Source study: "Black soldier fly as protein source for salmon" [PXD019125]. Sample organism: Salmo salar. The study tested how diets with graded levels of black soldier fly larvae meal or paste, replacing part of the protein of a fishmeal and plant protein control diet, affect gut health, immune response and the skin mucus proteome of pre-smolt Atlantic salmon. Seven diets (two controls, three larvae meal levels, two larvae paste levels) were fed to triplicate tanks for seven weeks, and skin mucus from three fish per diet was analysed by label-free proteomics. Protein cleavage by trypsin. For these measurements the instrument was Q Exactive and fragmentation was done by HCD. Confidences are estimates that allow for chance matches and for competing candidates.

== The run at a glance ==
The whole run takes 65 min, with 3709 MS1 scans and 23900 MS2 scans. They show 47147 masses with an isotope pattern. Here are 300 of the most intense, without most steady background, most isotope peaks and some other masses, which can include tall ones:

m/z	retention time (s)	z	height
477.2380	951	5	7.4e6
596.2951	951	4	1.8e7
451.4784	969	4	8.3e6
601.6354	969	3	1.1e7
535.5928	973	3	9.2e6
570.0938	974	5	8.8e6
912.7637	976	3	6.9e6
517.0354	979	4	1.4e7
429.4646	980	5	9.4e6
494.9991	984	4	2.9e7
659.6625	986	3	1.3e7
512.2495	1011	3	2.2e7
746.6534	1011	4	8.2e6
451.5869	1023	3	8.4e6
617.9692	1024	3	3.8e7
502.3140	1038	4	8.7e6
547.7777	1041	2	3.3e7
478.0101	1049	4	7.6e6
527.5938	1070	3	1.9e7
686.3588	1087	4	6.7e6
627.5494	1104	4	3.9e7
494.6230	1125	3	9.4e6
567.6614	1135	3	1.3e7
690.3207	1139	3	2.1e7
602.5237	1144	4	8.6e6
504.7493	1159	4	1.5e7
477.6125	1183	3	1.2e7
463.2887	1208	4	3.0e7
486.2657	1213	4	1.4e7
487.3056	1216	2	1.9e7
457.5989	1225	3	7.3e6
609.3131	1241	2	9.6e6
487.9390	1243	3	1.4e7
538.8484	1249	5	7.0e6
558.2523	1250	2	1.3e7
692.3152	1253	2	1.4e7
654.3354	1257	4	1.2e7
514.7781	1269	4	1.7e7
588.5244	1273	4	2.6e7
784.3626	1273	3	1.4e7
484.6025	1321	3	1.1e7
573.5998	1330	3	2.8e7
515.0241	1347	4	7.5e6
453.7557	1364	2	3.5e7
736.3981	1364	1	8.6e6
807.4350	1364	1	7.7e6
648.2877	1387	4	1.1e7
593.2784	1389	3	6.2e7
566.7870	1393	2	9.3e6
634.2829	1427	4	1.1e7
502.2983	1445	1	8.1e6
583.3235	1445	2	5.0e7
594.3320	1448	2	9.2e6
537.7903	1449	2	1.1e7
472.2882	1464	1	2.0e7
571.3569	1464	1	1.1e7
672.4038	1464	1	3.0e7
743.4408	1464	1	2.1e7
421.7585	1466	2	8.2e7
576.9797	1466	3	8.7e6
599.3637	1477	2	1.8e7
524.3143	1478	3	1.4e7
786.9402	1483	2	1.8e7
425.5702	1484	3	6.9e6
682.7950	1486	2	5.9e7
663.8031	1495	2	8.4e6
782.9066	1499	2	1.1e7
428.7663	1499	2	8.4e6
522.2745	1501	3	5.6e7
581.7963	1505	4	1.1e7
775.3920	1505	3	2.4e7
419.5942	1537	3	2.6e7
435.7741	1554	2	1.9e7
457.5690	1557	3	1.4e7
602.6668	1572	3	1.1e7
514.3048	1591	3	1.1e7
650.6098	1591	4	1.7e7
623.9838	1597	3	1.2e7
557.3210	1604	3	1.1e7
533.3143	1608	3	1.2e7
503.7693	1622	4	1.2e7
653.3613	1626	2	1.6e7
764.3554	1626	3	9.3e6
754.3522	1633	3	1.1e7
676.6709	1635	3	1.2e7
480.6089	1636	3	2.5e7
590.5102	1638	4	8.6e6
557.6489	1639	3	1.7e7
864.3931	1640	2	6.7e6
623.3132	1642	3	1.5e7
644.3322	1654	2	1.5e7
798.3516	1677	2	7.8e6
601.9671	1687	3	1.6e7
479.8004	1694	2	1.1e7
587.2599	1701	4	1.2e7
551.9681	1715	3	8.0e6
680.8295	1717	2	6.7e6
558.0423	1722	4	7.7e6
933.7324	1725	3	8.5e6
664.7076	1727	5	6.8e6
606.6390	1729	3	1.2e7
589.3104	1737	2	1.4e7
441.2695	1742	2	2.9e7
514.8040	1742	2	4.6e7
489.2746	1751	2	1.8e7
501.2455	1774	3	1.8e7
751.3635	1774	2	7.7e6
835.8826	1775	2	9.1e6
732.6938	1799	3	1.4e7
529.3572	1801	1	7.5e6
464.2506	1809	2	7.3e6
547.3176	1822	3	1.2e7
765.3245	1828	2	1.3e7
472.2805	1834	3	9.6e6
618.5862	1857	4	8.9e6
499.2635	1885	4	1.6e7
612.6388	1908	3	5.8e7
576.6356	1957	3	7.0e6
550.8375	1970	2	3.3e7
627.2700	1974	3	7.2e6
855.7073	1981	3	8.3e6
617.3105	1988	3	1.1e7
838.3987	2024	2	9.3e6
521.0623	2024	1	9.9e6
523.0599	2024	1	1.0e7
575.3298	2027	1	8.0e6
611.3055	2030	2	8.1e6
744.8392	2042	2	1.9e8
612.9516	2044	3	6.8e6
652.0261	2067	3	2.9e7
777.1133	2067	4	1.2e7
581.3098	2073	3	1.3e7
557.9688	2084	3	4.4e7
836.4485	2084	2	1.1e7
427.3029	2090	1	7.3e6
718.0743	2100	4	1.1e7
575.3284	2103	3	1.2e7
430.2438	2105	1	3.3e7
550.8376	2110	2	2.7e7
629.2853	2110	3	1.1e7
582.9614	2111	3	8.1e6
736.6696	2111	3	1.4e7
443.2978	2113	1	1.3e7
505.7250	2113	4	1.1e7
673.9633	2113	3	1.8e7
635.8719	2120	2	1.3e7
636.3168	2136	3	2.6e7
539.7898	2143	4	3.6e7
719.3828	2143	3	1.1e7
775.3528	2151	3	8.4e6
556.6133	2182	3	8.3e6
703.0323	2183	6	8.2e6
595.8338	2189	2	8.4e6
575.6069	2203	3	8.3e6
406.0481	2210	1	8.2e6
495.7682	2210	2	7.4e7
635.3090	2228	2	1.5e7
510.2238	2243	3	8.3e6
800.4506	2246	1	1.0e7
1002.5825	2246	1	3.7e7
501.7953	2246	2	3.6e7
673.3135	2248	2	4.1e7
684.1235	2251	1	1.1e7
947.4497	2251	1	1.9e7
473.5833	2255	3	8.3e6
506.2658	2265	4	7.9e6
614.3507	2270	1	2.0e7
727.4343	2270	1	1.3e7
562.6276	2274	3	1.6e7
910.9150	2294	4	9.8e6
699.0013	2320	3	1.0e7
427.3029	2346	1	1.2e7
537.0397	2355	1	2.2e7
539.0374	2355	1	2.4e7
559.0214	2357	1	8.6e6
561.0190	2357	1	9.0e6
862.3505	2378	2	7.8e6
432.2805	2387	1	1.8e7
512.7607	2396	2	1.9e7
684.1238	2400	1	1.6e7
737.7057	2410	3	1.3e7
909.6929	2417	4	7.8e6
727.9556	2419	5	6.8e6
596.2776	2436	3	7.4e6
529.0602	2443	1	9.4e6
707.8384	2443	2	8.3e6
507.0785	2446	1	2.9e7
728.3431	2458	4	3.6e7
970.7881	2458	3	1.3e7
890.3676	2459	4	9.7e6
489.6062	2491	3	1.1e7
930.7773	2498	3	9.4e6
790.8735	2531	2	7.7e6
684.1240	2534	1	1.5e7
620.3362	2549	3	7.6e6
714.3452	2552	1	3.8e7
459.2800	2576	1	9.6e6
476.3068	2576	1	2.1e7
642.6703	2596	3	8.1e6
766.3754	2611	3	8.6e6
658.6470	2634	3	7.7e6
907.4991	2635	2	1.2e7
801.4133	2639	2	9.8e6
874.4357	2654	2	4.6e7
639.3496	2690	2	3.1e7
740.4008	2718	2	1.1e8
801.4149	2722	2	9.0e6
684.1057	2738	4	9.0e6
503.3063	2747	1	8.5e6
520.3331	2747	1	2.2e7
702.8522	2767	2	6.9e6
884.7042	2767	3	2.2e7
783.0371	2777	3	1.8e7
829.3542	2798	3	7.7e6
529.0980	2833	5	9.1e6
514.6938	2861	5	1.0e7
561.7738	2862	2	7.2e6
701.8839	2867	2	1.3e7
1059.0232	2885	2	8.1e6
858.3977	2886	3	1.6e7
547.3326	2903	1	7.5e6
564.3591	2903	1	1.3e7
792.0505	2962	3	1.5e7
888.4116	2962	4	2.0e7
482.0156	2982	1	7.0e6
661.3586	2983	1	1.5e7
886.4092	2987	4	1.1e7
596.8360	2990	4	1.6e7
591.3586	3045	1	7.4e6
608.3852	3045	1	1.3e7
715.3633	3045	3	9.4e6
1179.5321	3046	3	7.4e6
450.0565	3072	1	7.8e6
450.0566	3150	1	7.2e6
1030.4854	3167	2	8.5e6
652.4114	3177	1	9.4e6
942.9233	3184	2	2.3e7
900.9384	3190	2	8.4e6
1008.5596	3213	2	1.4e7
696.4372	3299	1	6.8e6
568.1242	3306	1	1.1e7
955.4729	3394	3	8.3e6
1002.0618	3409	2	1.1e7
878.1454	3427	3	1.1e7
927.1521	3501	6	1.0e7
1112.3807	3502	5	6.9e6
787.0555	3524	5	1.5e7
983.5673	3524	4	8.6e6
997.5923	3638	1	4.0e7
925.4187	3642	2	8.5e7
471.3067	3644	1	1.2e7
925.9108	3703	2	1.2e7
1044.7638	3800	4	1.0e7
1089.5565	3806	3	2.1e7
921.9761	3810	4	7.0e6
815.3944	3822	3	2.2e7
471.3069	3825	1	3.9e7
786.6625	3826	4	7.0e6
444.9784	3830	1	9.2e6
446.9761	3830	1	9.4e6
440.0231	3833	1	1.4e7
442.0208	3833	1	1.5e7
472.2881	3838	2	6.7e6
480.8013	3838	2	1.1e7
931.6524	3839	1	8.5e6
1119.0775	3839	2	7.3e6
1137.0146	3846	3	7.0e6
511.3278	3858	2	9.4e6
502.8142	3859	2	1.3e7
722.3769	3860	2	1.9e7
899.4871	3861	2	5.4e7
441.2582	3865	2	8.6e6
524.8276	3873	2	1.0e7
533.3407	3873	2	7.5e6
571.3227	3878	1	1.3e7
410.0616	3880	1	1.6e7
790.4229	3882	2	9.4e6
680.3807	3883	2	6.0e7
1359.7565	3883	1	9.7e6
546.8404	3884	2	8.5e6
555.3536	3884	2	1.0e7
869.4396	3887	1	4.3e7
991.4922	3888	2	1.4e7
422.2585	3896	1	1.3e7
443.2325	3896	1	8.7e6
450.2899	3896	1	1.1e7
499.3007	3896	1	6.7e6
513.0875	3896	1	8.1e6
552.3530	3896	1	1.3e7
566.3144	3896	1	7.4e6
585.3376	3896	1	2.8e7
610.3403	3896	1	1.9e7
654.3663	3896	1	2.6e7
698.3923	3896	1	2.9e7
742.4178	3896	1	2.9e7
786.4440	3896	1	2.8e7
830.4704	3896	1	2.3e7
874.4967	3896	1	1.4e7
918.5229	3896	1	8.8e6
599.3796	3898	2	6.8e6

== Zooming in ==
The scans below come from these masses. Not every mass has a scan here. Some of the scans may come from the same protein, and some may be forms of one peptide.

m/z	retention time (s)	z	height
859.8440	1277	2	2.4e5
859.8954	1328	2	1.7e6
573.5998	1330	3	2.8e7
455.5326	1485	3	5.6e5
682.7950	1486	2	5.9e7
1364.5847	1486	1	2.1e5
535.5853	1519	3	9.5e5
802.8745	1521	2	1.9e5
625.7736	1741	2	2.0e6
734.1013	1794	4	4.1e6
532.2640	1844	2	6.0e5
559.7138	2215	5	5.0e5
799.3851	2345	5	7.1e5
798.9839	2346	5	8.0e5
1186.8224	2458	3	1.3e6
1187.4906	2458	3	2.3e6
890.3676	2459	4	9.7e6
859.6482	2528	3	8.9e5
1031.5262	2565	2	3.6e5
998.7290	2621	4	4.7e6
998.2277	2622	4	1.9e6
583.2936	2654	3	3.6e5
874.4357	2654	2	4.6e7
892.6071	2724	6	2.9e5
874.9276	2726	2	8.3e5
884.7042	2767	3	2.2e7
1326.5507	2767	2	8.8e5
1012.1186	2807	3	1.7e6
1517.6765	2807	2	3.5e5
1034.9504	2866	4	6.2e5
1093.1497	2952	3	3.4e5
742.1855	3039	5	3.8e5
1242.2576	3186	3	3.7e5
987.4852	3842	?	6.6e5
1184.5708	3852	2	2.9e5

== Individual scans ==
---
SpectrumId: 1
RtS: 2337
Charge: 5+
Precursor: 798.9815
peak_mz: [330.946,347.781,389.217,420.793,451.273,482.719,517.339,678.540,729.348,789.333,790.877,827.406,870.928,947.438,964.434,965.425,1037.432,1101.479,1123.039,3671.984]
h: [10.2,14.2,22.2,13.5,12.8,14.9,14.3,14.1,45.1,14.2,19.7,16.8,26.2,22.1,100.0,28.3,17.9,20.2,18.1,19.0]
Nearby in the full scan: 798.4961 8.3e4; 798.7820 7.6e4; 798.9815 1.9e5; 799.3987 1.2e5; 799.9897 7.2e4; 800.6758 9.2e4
Assignments: y8 (964.434), y8 2+ (482.719), y9 +H (1101.479), y13 2+ (729.348), y16 2+ +PSV (870.928)
Peptide: AQATVVDPVEFGN[+0.9840]SWKVSSSC[+57.0215]PSVSAVVHPC[+57.0215]ASNPYR [outside chance, 30%]; or AQATVVDPVEFGNSWKVSSSC[+57.0215]PSVSAVVHPC[+57.0215]ASNPYR picked at isotope +1 [outside chance, 20%]; or AQ[+0.9840]ATVVDPVEFGNSWKVSSSC[+57.0215]PSVSAVVHPC[+57.0215]ASNPYR [outside chance, 10%]

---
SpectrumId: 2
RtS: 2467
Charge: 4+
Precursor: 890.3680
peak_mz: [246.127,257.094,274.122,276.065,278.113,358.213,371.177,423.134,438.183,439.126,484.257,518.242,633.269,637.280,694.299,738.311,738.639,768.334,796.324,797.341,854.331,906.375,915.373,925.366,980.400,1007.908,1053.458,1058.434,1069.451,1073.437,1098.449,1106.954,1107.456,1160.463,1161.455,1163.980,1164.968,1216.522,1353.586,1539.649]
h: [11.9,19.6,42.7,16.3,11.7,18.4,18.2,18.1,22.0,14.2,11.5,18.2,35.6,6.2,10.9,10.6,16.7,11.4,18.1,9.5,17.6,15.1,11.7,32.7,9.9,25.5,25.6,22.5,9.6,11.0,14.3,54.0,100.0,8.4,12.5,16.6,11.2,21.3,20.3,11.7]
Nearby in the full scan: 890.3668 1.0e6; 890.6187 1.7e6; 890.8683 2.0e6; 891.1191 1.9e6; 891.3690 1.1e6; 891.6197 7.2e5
Assignments: y3 +C[+57.0215]MK (438.183), y5 +AQ (637.280), y6 +G (694.299), y7 +C[+57.0215] (854.331), y8 +A (925.366), y9 +K (1053.458), y10 +Y (1216.522), y11 +H (1353.586), y12 +W (1539.649), y16 2+ (1007.908), y17 2+ +T (1058.434), y18 2+ +P (1106.954), y18 3+ (738.311), y19 2+ +N (1163.980), b2 +IC[+57.0215] (274.122), b3 +P (371.177), b4 +L (484.257), b7 +FC[+57.0215]D (906.375), b8 +Y (1069.451), y18-NH3 2+ (1098.449), a2 (246.127), internal C[+57.0215]D (276.065), internal YN (278.113), internal PLF (358.213), internal FC[+57.0215]D (423.134), internal C[+57.0215]DY (439.126), internal C[+57.0215]PLF (518.242), internal PLFC[+57.0215]D (633.269), y18 3+ iso1 (738.639), y18 2+ iso1 (1107.456)
Peptide: IC[+57.0215]PLFC[+57.0215]DYYNPTGEC[+57.0215]EWHYKAC[+57.0215]GAQC[+57.0215]MK [secure, 99%]

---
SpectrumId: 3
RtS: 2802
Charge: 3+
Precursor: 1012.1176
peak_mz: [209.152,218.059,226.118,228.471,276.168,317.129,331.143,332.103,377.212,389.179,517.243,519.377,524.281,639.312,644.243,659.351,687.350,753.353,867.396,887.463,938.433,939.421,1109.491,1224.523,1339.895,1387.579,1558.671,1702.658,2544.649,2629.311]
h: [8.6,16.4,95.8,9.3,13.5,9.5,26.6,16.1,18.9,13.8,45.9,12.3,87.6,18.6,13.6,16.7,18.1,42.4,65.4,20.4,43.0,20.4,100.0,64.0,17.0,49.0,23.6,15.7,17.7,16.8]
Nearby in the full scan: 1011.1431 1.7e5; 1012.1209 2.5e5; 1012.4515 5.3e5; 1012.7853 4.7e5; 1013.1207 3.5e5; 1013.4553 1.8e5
Assignments: y2 +TR (276.168), y3 +T (377.212), y4 +F (524.281), y5 +D (639.312), y6 +N (753.353), y7 +N (867.396), y8 +A (938.433), y10 +GN (1109.491), y11 +D (1224.523), y12 +Y (1387.579), y14 +GN (1558.671), b8 (887.463), internal C[+57.0215]G (218.059), internal PQ (226.118), internal VC[+57.0215]G (317.129), internal C[+57.0215]GL (331.143), internal C[+57.0215]GN (332.103), internal PQY (389.179), internal PQYQ (517.243), internal PQYQGL (687.350)
Peptide: LSPQYQGLVC[+57.0215]GLC[+57.0215]GNYDGNANNDFTTR [probable, 90%]

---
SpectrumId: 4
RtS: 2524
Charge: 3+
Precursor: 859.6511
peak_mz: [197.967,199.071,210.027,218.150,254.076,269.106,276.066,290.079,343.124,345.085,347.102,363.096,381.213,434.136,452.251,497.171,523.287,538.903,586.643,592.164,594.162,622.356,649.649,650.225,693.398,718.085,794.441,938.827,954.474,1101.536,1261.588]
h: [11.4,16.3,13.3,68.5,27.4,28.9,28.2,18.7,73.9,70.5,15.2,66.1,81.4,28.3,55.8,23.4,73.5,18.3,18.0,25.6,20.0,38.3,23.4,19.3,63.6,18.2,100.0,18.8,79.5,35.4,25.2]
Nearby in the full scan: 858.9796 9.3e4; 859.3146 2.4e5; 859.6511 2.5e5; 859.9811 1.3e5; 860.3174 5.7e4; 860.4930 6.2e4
Assignments: y2 +AK (218.150), y3 +Y (381.213), y4 +A (452.251), y5 +A (523.287), y6 +V (622.356), y7 +A (693.398), y8 +T (794.441), y9 +C[+57.0215] (954.474), y10 +F (1101.536), y11 +C[+57.0215] (1261.588), b3 +DSC[+57.0215] (363.096), b4 +A (434.136), b5 +C[+57.0215] (594.162), b3-H2O (345.085), internal C[+57.0215]D (276.066), internal C[+57.0215]E (290.079), internal AC[+57.0215]D (347.102)
Peptide: DSC[+57.0215]AC[+57.0215]DSGGDC[+57.0215]EC[+57.0215]FC[+57.0215]TAVAAYAK picked at isotope +2 [secure, 99%]

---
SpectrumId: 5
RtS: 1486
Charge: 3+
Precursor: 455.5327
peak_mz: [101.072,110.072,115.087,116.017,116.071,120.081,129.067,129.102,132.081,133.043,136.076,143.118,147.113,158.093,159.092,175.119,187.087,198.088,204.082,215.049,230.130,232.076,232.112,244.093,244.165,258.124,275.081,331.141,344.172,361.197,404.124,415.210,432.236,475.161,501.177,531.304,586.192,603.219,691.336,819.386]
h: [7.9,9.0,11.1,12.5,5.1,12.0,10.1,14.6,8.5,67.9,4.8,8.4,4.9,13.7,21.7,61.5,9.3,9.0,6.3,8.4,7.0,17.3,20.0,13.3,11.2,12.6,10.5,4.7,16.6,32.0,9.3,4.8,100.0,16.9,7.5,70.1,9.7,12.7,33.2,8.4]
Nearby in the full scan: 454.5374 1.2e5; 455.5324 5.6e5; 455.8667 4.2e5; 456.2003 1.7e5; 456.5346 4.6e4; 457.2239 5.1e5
Assignments: y1 +R (175.119), y2 +W (361.197), y3 +A (432.236), y4 +V (531.304), y5 +C[+57.0215] (691.336), y7 +GA (819.386), b2 +AC[+57.0215] (232.076), b4 +NE (475.161), b6 +AG (603.219), y1-NH3 (158.093), y2-NH3 (344.172), y3-NH3 (415.210), b6-NH3 (586.192), a2 (204.082), internal AG-CO (101.072), internal AG (129.067), internal AW-CO (230.130), internal NE (244.093), internal AW (258.124), internal C[+57.0215]N (275.081), internal AC[+57.0215]V (331.141), internal C[+57.0215]NE (404.124), imm. C(cam) (133.043), imm. W (159.092)
Peptide: AC[+57.0215]NEAGAC[+57.0215]VAWR [secure, 99%]

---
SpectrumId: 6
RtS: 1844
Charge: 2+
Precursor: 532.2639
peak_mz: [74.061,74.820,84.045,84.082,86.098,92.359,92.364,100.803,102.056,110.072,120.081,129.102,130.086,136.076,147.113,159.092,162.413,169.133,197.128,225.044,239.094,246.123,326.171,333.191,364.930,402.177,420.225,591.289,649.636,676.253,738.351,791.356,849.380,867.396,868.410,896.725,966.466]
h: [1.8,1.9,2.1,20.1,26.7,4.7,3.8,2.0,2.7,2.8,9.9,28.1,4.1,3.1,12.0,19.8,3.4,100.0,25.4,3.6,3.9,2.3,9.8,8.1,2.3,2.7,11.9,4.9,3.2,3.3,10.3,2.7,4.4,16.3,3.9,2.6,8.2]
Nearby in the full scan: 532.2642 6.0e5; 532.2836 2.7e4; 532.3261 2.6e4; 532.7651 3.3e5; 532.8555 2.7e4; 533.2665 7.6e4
Assignments: y1 +K (147.113), y2 +W (333.191), y3 +S (420.225), y5 +GN (591.289), y6 +F (738.351), y7 +E (867.396), y8 +V (966.466), b2 +PV (197.128), b3 +E (326.171), y1-H2O (129.102), y1-NH3 (130.086), y7-H2O (849.380), a2 (169.133), imm. E-H2O (84.045), imm. K-NH3 (84.082), imm. E (102.056), imm. F (120.081), imm. W (159.092)
Peptide: PVEFGNSWK [secure, 99%]

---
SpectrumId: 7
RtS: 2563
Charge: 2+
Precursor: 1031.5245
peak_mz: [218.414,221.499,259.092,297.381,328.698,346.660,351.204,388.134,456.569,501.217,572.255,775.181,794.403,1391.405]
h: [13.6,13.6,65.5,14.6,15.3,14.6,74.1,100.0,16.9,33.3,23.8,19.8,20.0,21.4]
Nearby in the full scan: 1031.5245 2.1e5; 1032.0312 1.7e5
Assignments: y3 +FGK (351.204), y8 (794.403), b2 +[+42.0106]-SE (259.092), b3 +E (388.134), b4 +I (501.217), b5 +A (572.255)
Peptide: [+42.0106]-SEEIAKAQVAQAGGDTIFGK [probable, 90%]

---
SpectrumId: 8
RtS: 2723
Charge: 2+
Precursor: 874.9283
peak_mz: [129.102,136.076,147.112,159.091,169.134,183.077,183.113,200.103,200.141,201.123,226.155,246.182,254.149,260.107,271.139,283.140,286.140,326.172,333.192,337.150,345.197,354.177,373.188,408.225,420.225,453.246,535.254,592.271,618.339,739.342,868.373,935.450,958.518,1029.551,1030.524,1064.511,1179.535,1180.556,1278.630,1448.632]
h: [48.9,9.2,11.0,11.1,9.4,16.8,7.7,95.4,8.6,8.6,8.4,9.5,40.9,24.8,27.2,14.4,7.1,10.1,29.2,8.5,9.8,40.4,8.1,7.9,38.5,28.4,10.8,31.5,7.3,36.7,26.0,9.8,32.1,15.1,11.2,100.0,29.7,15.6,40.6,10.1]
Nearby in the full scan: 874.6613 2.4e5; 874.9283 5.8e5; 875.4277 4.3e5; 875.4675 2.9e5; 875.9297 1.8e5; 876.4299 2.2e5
Against scan 6, the neutral mass is about 685.33 Da heavier. Shared peaks include that scan's y1, y2 and y3.
Assignments: y1 +K (147.112), y2 +W (333.192), y3 +S (420.225), y4 +N[+0.9840] (535.254), y5 +G (592.271), y6 +F (739.342), y7 +E (868.373), y9 +PV (1064.511), y10 +D (1179.535), b2 +AQ (200.103), b3 +A (271.139), y1-H2O (129.102), b2-NH3 (183.077), b4-H2O (354.177), b5-H2O (453.246), internal TV-H2O (183.113), internal TV (201.123), internal PVE (326.172), imm. W (159.091)
Peptide: AQATVVDPVEFGN[+0.9840]SWK [secure, 99%]

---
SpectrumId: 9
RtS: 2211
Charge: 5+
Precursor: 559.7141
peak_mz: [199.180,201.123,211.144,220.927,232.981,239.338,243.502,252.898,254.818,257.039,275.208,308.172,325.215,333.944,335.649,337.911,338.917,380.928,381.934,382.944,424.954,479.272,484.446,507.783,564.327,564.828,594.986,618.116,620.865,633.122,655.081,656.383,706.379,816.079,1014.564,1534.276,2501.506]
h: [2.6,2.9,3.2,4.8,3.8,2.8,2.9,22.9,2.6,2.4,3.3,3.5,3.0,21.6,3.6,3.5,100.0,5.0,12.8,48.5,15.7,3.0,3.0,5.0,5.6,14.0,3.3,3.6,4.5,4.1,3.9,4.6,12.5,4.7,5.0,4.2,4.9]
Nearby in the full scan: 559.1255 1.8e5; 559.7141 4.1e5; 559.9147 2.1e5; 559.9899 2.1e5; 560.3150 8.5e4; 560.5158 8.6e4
Assignments: y2 +KK (275.208), y8 2+ (479.272), y9 +G (1014.564), y9 2+ (507.783), y10 2+ +L (564.327), y11 2+ +L (620.865), y12 2+ +A (656.383), b13 2+ (706.379), b4-NH3 2+ (211.144), y10 2+ iso1 (564.828)
Peptide: KPIVQLSKAEDSDAALLGHMMIVAKK picked at isotope +1 [probable, 90%]

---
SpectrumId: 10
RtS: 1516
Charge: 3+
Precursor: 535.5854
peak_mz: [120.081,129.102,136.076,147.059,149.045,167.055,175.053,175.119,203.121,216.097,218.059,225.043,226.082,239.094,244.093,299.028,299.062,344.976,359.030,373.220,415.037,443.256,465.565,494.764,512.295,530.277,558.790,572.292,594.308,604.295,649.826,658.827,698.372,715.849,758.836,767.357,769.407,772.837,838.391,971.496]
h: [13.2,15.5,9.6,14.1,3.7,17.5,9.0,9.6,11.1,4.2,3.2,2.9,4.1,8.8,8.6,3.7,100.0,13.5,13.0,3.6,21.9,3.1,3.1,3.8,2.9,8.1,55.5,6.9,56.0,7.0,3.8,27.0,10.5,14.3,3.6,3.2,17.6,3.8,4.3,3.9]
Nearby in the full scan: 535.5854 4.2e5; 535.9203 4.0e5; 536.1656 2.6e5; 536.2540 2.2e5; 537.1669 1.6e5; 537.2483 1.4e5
Assignments: y1 +R (175.119), y3 +TP (373.220), y7 2+ (443.256), y8 2+ +C (494.764), y9 2+ +A (530.277), y10 2+ +G (558.790), y11 2+ +A (594.308), y12 2+ +E (658.827), y13 2+ +N (715.849), y14 2+ +C (767.357), b2 +AC (175.053), y4-NH3 (512.295), y5-NH3 (698.372), y6-NH3 (769.407), y8-NH3 (971.496), y12-H2O 2+ (649.826), y14-NH3 2+ (758.836), a2 (147.059), internal NE-CO (216.097), internal CN (218.059), internal NE-H2O (226.082), internal NE (244.093)
Peptide: ACNEAGACVAWRTPR [secure, 99%]

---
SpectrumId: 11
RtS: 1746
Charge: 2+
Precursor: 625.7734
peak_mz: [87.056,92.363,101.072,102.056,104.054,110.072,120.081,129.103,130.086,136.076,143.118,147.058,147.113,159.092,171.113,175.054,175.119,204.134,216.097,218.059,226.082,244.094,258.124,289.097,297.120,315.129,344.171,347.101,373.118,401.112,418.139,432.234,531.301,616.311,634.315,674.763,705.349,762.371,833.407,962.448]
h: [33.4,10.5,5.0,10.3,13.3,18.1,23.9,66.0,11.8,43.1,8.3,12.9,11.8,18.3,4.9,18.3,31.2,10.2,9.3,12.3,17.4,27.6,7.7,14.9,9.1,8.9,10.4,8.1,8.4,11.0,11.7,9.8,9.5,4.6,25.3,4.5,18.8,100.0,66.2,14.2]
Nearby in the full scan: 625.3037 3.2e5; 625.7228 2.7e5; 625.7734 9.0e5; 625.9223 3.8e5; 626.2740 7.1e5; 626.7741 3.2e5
Compared with scan 5, this peptide measures about 114.04 Da lighter. Recurring here: that scan's y1, y3 and y4. Shifted by that mass: scan 5's y7 to 705.349 (y6 here).
Assignments: y1 +R (175.119), y3 +AW (432.234), y4 +V (531.301), y5 +C (634.315), y6 +A (705.349), y7 +G (762.371), y8 +A (833.407), y9 +E (962.448), b2 +AC (175.054), b3 +N (289.097), b4 +E (418.139), y2-NH3 (344.171), b4-NH3 (401.112), a2 (147.058), internal VA-CO (143.118), internal VA (171.113), internal NE-CO (216.097), internal CN (218.059), internal NE-H2O (226.082), internal NE (244.094), internal AW (258.124), internal NEA-H2O (297.120), internal NEA (315.129), internal CNE (347.101), imm. N (87.056), imm. E (102.056), imm. W (159.092)
Peptide: ACNEAGACVAWR [secure, 99%]

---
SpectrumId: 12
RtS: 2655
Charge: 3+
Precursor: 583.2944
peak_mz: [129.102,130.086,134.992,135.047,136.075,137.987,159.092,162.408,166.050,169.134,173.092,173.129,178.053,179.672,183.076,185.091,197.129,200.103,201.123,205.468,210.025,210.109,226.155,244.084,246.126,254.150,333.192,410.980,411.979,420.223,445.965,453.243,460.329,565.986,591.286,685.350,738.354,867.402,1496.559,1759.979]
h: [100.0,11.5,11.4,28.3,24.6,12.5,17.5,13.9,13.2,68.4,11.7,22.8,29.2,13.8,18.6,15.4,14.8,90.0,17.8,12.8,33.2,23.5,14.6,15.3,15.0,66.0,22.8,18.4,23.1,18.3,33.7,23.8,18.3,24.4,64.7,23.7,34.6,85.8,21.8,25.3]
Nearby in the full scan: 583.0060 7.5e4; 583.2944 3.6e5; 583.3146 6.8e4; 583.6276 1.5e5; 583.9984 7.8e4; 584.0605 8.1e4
Compared with scan 8, the neutral mass is about 0.98 Da lighter. Recurring here: that scan's b2, y2 and y3. Shifted by that mass: that scan's y5 to 591.286, y6 to 738.354, y7 to 867.402.
Assignments: y2 +WK (333.192), y3 +S (420.223), y5 +GN (591.286), y6 +F (738.354), y7 +E (867.402), b2 +AQ (200.103), b7 (685.350), y1-H2O (129.102), y1-NH3 (130.086), b2-NH3 (183.076), b5-H2O (453.243), imm. W (159.092)
Peptide: AQATVVDPVEFGNSWK [probable, 90%]

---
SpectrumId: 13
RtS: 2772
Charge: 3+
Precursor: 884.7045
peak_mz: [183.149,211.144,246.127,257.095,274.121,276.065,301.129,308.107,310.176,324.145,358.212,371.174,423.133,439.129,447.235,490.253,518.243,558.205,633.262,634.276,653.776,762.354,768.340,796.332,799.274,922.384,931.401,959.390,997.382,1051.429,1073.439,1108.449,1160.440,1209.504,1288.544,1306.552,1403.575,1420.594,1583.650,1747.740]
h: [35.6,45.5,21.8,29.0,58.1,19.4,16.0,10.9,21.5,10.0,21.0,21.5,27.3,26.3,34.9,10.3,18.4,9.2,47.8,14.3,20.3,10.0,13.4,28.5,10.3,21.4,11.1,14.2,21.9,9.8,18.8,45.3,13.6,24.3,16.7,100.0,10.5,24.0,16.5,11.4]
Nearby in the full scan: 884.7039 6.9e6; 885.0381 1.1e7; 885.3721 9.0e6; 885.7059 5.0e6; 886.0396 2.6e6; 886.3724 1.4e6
Compared with scan 2, the neutral mass is about 906.35 Da lighter. Recurring here: scan 2's b2 and b3. Moved by the same mass, divided by the ion's charge: that scan's y10 to 310.176 (y2 here), y11 to 447.235 (y3 here), y18 2+ to 653.776 (y10 2+ here).
Assignments: y2 +YK (310.176), y3 +H (447.235), y5 +EW (762.354), y6 +C[+57.0215] (922.384), y7 +E (1051.429), y8 +G (1108.449), y9 +T (1209.504), y10 +P (1306.552), y10 2+ (653.776), y11 +N (1420.594), y12 +Y (1583.650), b2 +IC[+57.0215] (274.121), b3 +P (371.174), y10-H2O (1288.544), y11-NH3 (1403.575), a2 (246.127), internal PL-CO (183.149), internal PL (211.144), internal C[+57.0215]D (276.065), internal HY (301.129), internal FC[+57.0215] (308.107), internal WH (324.145), internal PLF (358.212), internal FC[+57.0215]D (423.133), internal C[+57.0215]DY (439.129), internal C[+57.0215]PLF (518.243), internal PLFC[+57.0215]DY (796.332)
Peptide: IC[+57.0215]PLFC[+57.0215]DYYNPTGEC[+57.0215]EWHYK [secure, 99%]

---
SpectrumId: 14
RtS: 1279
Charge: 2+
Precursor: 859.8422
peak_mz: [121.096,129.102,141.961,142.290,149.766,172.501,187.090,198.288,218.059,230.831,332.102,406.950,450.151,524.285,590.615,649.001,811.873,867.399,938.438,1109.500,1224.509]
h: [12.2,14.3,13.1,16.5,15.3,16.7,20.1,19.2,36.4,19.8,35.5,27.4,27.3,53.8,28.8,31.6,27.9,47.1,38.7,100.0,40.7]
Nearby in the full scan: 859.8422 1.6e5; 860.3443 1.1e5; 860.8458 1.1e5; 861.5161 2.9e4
Against scan 3, this peptide measures about 1315.66 Da lighter. The peaks in common include that scan's y4, y7, y8, y10 and y11.
Assignments: y4 (524.285), y7 +NND (867.399), y8 +A (938.438), y10 +GN (1109.500), y11 +D (1224.509), b2 +C[+57.0215]G (218.059), b3 +N (332.102)
Peptide: C[+57.0215]GNYDGNANNDFTTR [secure, 99%]

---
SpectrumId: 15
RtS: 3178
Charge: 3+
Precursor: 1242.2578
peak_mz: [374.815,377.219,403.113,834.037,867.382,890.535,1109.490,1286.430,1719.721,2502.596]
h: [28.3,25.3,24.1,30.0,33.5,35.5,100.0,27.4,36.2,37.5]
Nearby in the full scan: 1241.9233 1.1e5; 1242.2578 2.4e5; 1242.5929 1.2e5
Assignments: y3 +TTR (377.219), y7 (867.382), y10 +GNA (1109.490), b8 (890.535)
Peptide: TSLFIKLSPQYQGLVC[+57.0215]GLC[+57.0215]GNYDGNANNDFTTR picked at isotope +1 [uncertain, 60%]

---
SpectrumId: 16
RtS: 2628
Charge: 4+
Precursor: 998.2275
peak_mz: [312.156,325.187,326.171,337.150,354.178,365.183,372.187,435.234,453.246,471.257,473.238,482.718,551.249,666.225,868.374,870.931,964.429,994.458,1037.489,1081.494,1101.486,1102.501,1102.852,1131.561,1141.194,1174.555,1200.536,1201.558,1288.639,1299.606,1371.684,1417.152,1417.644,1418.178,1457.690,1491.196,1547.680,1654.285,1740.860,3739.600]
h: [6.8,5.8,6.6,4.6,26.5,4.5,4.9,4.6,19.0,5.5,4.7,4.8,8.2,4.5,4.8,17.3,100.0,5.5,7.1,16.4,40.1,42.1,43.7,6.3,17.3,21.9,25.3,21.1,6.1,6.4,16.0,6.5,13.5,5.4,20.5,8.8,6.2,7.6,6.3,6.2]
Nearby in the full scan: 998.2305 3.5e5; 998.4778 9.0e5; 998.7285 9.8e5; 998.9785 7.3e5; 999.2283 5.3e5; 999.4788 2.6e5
Assignments: y3 +PYR (435.234), y6 2+ +ASN (354.178), y8 +PC[+57.0215] (964.429), y8 2+ (482.718), y9 +H (1101.486), y9 2+ (551.249), y10 +V (1200.536), y11 +V (1299.606), y13 +SA (1457.690), y16 +PSV (1740.860), y16 2+ (870.931), y18 2+ +SC[+57.0215] (994.458), y20 2+ +SS (1081.494), y26 2+ (1417.152), y30 3+ (1102.501), b4 (372.187), b5 +V (471.257), b5-H2O (453.246), internal VDP (312.156), internal PVE (326.171), internal PVEF (473.238), y26 2+ iso1 (1417.644)
Peptide: AQATVVDPVEFGNSWKVSSSC[+57.0215]PSVSAVVHPC[+57.0215]ASNPYR [probable, 90%]

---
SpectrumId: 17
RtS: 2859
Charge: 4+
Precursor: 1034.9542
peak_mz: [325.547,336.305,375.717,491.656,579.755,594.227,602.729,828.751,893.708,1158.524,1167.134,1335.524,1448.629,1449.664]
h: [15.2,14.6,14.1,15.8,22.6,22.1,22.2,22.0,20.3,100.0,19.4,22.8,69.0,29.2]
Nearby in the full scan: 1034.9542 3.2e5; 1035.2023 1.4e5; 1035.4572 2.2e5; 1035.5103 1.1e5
Assignments: y9 (1158.524), y9 2+ (579.755), b12 (1335.524), b13 +I (1448.629), b11-H2O 2+ (602.729)
Peptide: TC[+57.0215]RNPSGDC[+57.0215]SSLIPALEGC[+57.0215]YPNC[+57.0215]PAAQPYFNEETMK picked at isotope +2 [uncertain, 55%]

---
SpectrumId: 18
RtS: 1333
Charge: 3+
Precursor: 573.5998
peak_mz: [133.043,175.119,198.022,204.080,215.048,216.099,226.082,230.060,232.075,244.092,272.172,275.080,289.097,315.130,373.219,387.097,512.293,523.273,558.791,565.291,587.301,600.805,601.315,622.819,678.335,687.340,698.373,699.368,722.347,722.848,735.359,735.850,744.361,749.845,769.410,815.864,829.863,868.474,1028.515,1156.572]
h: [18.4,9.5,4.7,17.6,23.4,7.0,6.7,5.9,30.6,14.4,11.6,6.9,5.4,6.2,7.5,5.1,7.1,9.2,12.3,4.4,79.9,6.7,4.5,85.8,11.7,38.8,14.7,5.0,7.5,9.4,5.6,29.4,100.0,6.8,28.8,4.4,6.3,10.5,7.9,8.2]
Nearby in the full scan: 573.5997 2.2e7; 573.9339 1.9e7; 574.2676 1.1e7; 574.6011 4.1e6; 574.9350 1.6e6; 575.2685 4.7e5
Relative to scan 10, the neutral mass is about 114.04 Da heavier. Recurring here: scan 10's y1 and y3. Shifted by that mass, divided by the ion's charge: that scan's y9 2+ to 587.301 (y10 2+ here).
Assignments: y1 +R (175.119), y2 +P (272.172), y3 +T (373.219), y8 2+ (523.273), y9 2+ +A (558.791), y10 2+ +G (587.301), y11 2+ +A (622.819), y12 2+ +E (687.340), y13 2+ +N (744.361), b2 +AC[+57.0215] (232.075), y4-NH3 (512.293), y5-NH3 (698.373), y6-NH3 (769.410), y7-NH3 (868.474), y8-NH3 (1028.515), y10-NH3 (1156.572), y12-H2O 2+ (678.335), y13-H2O 2+ (735.359), y13-NH3 2+ (735.850), y14-NH3 2+ (815.864), a2 (204.080), internal NE-CO (216.099), internal NE-H2O (226.082), internal NE (244.092), internal C[+57.0215]N (275.080), internal GAC[+57.0215] (289.097), internal NEA (315.130), imm. C(cam) (133.043)
Peptide: AC[+57.0215]NEAGAC[+57.0215]VAWRTPR [secure, 99%]

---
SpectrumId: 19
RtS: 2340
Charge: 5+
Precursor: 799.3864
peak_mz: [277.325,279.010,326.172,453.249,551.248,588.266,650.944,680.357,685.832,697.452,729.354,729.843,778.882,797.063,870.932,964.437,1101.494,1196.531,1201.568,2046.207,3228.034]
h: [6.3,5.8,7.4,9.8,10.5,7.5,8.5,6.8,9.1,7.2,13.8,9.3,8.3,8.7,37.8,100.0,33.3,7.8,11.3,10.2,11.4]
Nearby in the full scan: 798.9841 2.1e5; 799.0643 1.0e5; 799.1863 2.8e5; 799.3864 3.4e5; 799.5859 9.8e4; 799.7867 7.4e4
Assignments: y8 (964.437), y9 +H (1101.494), y9 2+ (551.248), y12 2+ +AVV (685.832), y13 2+ +S (729.354), y14 2+ +V (778.882), y16 2+ +PS (870.932), y22 3+ (797.063), b5-H2O (453.249), internal PVE (326.172)
Peptide: AQATVVDPVEFGNSWKVSSSC[+57.0215]PSVSAVVHPC[+57.0215]ASNPYR picked at isotope +3 [uncertain, 60%]

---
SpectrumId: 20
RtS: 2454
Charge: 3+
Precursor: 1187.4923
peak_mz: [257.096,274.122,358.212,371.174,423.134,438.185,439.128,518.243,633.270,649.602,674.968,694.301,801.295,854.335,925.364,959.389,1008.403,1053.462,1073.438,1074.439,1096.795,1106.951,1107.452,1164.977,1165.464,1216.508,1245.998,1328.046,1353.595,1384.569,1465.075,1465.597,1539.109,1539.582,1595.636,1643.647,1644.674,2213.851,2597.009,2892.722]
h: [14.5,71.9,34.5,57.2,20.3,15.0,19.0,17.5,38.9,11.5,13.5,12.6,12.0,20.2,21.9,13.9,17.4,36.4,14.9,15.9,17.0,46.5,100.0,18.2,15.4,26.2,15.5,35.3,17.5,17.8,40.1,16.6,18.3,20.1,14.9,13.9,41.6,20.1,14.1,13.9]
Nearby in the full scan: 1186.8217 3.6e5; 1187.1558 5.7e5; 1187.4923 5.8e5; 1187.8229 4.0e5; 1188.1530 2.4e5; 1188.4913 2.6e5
Assignments: y3 +C[+57.0215]MK (438.185), y6 +GAQ (694.301), y7 +C[+57.0215] (854.335), y8 +A (925.364), y9 +K (1053.462), y10 +Y (1216.508), y11 +H (1353.595), y18 2+ (1106.951), y20 2+ +YN[+0.9840] (1245.998), y23 2+ +C[+57.0215]DY (1465.075), y26 2+ +PLF (1643.647), b2 +IC[+57.0215] (274.122), b3 +P (371.174), internal PLF (358.212), internal FC[+57.0215]D (423.134), internal C[+57.0215]DY (439.128), internal C[+57.0215]PLF (518.243), internal PLFC[+57.0215]D (633.270), y18 2+ iso1 (1107.452)
Peptide: IC[+57.0215]PLFC[+57.0215]DYYN[+0.9840]PTGEC[+57.0215]EWHYKAC[+57.0215]GAQC[+57.0215]MK picked at isotope +1 [uncertain, 60%]; or IC[+57.0215]PLFC[+57.0215]DYYNPTGEC[+57.0215]EWHYKAC[+57.0215]GAQC[+57.0215]MK picked at isotope +2 [outside chance, 25%]

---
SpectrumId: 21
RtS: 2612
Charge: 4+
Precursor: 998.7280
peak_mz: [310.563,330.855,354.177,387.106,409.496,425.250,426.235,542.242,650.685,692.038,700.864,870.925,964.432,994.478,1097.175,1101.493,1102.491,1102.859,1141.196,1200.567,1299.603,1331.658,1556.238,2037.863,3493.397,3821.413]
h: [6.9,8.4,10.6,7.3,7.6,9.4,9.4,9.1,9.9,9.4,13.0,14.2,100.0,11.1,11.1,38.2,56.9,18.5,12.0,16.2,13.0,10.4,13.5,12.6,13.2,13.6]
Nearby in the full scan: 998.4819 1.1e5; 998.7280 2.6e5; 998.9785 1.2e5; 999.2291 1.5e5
Assignments: y6 2+ (354.177), y8 +PC[+57.0215] (964.432), y9 +H (1101.493), y10 +V (1200.567), y11 +V (1299.603), y16 2+ (870.925), y18 2+ +SC[+57.0215] (994.478), y9-H2O 2+ (542.242), y9 iso1 (1102.491)
Peptide: AQATVVDPVEFGNSWKVSSSC[+57.0215]PSVSAVVHPC[+57.0215]ASNPYR picked at isotope +2 [uncertain, 55%]

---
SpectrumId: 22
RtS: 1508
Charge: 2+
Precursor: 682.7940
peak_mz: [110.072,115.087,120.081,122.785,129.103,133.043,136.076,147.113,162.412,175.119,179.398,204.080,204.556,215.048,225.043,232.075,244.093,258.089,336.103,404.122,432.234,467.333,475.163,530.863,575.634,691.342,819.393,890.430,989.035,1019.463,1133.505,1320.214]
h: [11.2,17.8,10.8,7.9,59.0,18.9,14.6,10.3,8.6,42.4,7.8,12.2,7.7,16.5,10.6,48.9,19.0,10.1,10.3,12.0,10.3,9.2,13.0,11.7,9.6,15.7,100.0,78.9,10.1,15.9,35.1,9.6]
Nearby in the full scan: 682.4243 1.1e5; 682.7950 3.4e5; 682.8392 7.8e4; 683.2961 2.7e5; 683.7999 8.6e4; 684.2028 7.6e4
The same neutral mass as scan 5, in a different charge state and at about the same time. Recurring here: that scan's b2, b4, y1, y3, y5 and y7.
Assignments: y1 +R (175.119), y3 +AW (432.234), y5 +C[+57.0215]V (691.342), y7 +GA (819.393), y8 +A (890.430), y9 +E (1019.463), y10 +N (1133.505), b2 +AC[+57.0215] (232.075), b4 +NE (475.163), a2 (204.080), internal NE (244.093), internal C[+57.0215]NE (404.122), imm. C(cam) (133.043)
Peptide: AC[+57.0215]NEAGAC[+57.0215]VAWR [secure, 99%]

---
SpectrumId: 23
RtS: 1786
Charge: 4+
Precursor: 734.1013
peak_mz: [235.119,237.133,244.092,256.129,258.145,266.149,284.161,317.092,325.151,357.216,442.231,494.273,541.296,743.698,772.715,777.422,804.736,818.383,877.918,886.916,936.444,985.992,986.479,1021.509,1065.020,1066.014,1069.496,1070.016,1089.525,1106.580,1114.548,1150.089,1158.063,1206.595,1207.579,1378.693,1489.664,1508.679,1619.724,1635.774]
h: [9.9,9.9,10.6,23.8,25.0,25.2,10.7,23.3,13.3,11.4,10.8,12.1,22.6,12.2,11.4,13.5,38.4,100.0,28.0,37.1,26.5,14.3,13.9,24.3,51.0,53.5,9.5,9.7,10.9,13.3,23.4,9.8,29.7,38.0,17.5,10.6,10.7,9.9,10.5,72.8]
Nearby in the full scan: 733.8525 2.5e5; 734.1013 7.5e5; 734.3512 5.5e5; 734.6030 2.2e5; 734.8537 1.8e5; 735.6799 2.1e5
Assignments: y9 (1106.580), y12 +ASN (1378.693), y14 +PC[+57.0215] (1635.774), y14 2+ (818.383), y15 2+ +H (886.916), y16 2+ +V (936.444), y17 2+ +V (985.992), y18 2+ +A (1021.509), y19 2+ +S (1065.020), y20 2+ +V (1114.548), y21 2+ +S (1158.063), y22 2+ +P (1206.595), y22 3+ (804.736), y2-NH3 (258.145), y15-H2O 2+ (877.918), b3-H2O (256.129), internal HP (235.119), internal VH (237.133), internal PSV-H2O (266.149), internal PSV (284.161), internal VSAV (357.216), internal PSVSA (442.231), internal PSVSAV (541.296)
Peptide: VSSSC[+57.0215]PSVSAVVHPC[+57.0215]ASNPYRASWAQK picked at isotope +1 [probable, 90%]

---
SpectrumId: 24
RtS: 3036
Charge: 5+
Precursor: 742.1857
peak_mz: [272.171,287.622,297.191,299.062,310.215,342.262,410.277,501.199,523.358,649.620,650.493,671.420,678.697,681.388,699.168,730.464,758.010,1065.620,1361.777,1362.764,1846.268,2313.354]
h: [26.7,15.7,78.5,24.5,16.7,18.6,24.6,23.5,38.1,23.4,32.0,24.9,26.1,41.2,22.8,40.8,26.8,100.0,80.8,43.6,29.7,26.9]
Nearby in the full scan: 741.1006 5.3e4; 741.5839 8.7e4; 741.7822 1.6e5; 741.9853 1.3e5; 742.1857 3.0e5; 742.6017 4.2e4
Assignments: y2 +PR (272.171), y6 (730.464), y9 +PTH (1065.620), y12 +PQA (1361.777), y12 2+ (681.388), internal PAK (297.191), internal IPAK (410.277), internal PAKIL (523.358)
Peptide: EIPAKILFEDDQC[+57.0215]IAFHDVTPQAPTHFLVVPR picked at isotope +3 [uncertain, 60%]

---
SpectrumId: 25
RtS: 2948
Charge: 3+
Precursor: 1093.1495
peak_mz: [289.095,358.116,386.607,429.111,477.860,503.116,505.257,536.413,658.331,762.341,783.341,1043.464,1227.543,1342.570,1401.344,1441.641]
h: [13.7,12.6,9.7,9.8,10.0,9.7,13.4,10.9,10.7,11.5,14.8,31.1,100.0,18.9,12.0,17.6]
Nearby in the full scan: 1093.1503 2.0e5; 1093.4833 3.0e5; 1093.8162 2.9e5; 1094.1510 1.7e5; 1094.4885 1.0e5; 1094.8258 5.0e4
Assignments: y4 (505.257), y6 +YD (783.341), y8 +PY (1043.464), y10 +PS (1227.543), y11 +D (1342.570), y12 +V (1441.641), b2 +QC[+57.0215] (289.095), b3-H2O (358.116)
Peptide: QC[+57.0215]SIINSDVFAAC[+57.0215]QNQVDPSPYYDAC[+57.0215]VR [probable, 90%]

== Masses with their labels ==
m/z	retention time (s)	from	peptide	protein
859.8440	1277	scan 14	C[+57.0215]GNYDGNANNDFTTR	Mucin-5AC (A0ABM3CII3)
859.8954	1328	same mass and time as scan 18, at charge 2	AC[+57.0215]NEAGAC[+57.0215]VAWRTPR	Mucin-5AC (A0ABM3CII3)
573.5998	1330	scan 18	AC[+57.0215]NEAGAC[+57.0215]VAWRTPR	Mucin-5AC (A0ABM3CII3)
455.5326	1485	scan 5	AC[+57.0215]NEAGAC[+57.0215]VAWR	Mucin-5AC (A0ABM3CII3)
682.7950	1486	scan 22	AC[+57.0215]NEAGAC[+57.0215]VAWR	Mucin-5AC (A0ABM3CII3)
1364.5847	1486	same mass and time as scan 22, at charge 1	AC[+57.0215]NEAGAC[+57.0215]VAWR	Mucin-5AC (A0ABM3CII3)
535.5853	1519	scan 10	ACNEAGACVAWRTPR	Mucin-5AC (A0ABM3CII3)
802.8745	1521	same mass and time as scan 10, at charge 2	ACNEAGACVAWRTPR	Mucin-5AC (A0ABM3CII3)
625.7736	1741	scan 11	ACNEAGACVAWR	Mucin-5AC (A0ABM3CII3)
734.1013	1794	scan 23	VSSSC[+57.0215]PSVSAVVHPC[+57.0215]ASNPYRASWAQK picked at isotope +1	Mucin-5AC (A0ABM3CII3)
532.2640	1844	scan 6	PVEFGNSWK	Mucin-5AC (A0ABM3CII3)
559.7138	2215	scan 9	KPIVQLSKAEDSDAALLGHMMIVAKK picked at isotope +1	HINT1
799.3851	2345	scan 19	AQATVVDPVEFGNSWKVSSSC[+57.0215]PSVSAVVHPC[+57.0215]ASNPYR picked at isotope +3 (uncertain)	Mucin-5AC (A0ABM3CII3), if the peptide is right
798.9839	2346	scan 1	AQATVVDPVEFGN[+0.9840]SWKVSSSC[+57.0215]PSVSAVVHPC[+57.0215]ASNPYR (only a guess)	Mucin-5AC (A0ABM3CII3), if the peptide is right
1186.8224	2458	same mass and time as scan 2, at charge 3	IC[+57.0215]PLFC[+57.0215]DYYNPTGEC[+57.0215]EWHYKAC[+57.0215]GAQC[+57.0215]MK	Mucin-5AC (A0ABM3CII3)
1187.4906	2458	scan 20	IC[+57.0215]PLFC[+57.0215]DYYN[+0.9840]PTGEC[+57.0215]EWHYKAC[+57.0215]GAQC[+57.0215]MK picked at isotope +1 (uncertain)	Mucin-5AC (A0ABM3CII3)
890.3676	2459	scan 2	IC[+57.0215]PLFC[+57.0215]DYYNPTGEC[+57.0215]EWHYKAC[+57.0215]GAQC[+57.0215]MK	Mucin-5AC (A0ABM3CII3)
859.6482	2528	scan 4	DSC[+57.0215]AC[+57.0215]DSGGDC[+57.0215]EC[+57.0215]FC[+57.0215]TAVAAYAK picked at isotope +2	Mucin-5AC (A0ABM3CII3)
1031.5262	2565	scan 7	[+42.0106]-SEEIAKAQVAQAGGDTIFGK	HINT1
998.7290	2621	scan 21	AQATVVDPVEFGNSWKVSSSC[+57.0215]PSVSAVVHPC[+57.0215]ASNPYR picked at isotope +2 (uncertain)	Mucin-5AC (A0ABM3CII3), if the peptide is right
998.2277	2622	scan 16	AQATVVDPVEFGNSWKVSSSC[+57.0215]PSVSAVVHPC[+57.0215]ASNPYR	Mucin-5AC (A0ABM3CII3)
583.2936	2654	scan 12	AQATVVDPVEFGNSWK	Mucin-5AC (A0ABM3CII3)
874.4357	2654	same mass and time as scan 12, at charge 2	AQATVVDPVEFGNSWK	Mucin-5AC (A0ABM3CII3)
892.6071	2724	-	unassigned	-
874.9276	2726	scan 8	AQATVVDPVEFGN[+0.9840]SWK	Mucin-5AC (A0ABM3CII3)
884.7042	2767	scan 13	IC[+57.0215]PLFC[+57.0215]DYYNPTGEC[+57.0215]EWHYK	Mucin-5AC (A0ABM3CII3)
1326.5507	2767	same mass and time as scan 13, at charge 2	IC[+57.0215]PLFC[+57.0215]DYYNPTGEC[+57.0215]EWHYK	Mucin-5AC (A0ABM3CII3)
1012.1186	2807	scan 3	LSPQYQGLVC[+57.0215]GLC[+57.0215]GNYDGNANNDFTTR	Mucin-5AC (A0ABM3CII3)
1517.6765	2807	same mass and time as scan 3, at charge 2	LSPQYQGLVC[+57.0215]GLC[+57.0215]GNYDGNANNDFTTR	Mucin-5AC (A0ABM3CII3)
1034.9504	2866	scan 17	TC[+57.0215]RNPSGDC[+57.0215]SSLIPALEGC[+57.0215]YPNC[+57.0215]PAAQPYFNEETMK picked at isotope +2 (uncertain)	Mucin-5AC (A0ABM3CII3), if the peptide is right
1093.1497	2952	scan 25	QC[+57.0215]SIINSDVFAAC[+57.0215]QNQVDPSPYYDAC[+57.0215]VR	Mucin-5AC (A0ABM3CII3)
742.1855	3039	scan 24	EIPAKILFEDDQC[+57.0215]IAFHDVTPQAPTHFLVVPR picked at isotope +3 (uncertain)	HINT1, if the peptide is right
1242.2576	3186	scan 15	TSLFIKLSPQYQGLVC[+57.0215]GLC[+57.0215]GNYDGNANNDFTTR picked at isotope +1 (uncertain)	Mucin-5AC (A0ABM3CII3), if the peptide is right
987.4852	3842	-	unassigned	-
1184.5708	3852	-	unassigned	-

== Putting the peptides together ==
- Scans 2, 3, 4, 5, 6, 8, 10, 11, 12, 13, 14, 16, 18, 20, 22, 23 and 25: 12 peptides of Mucin-5AC (LOC106562293, A0ABM3CII3). These scans cover residues 1008-1171 of its 1259 residues. Scans 1, 15, 17, 19 and 21 may belong here too.
- Scans 7 and 9: 2 peptides of Histidine triad nucleotide-binding protein 1 (HINT1, B5XBP3). These scans cover residues 2-21 and 58-83 of its 126 residues. Scan 24 may belong here too.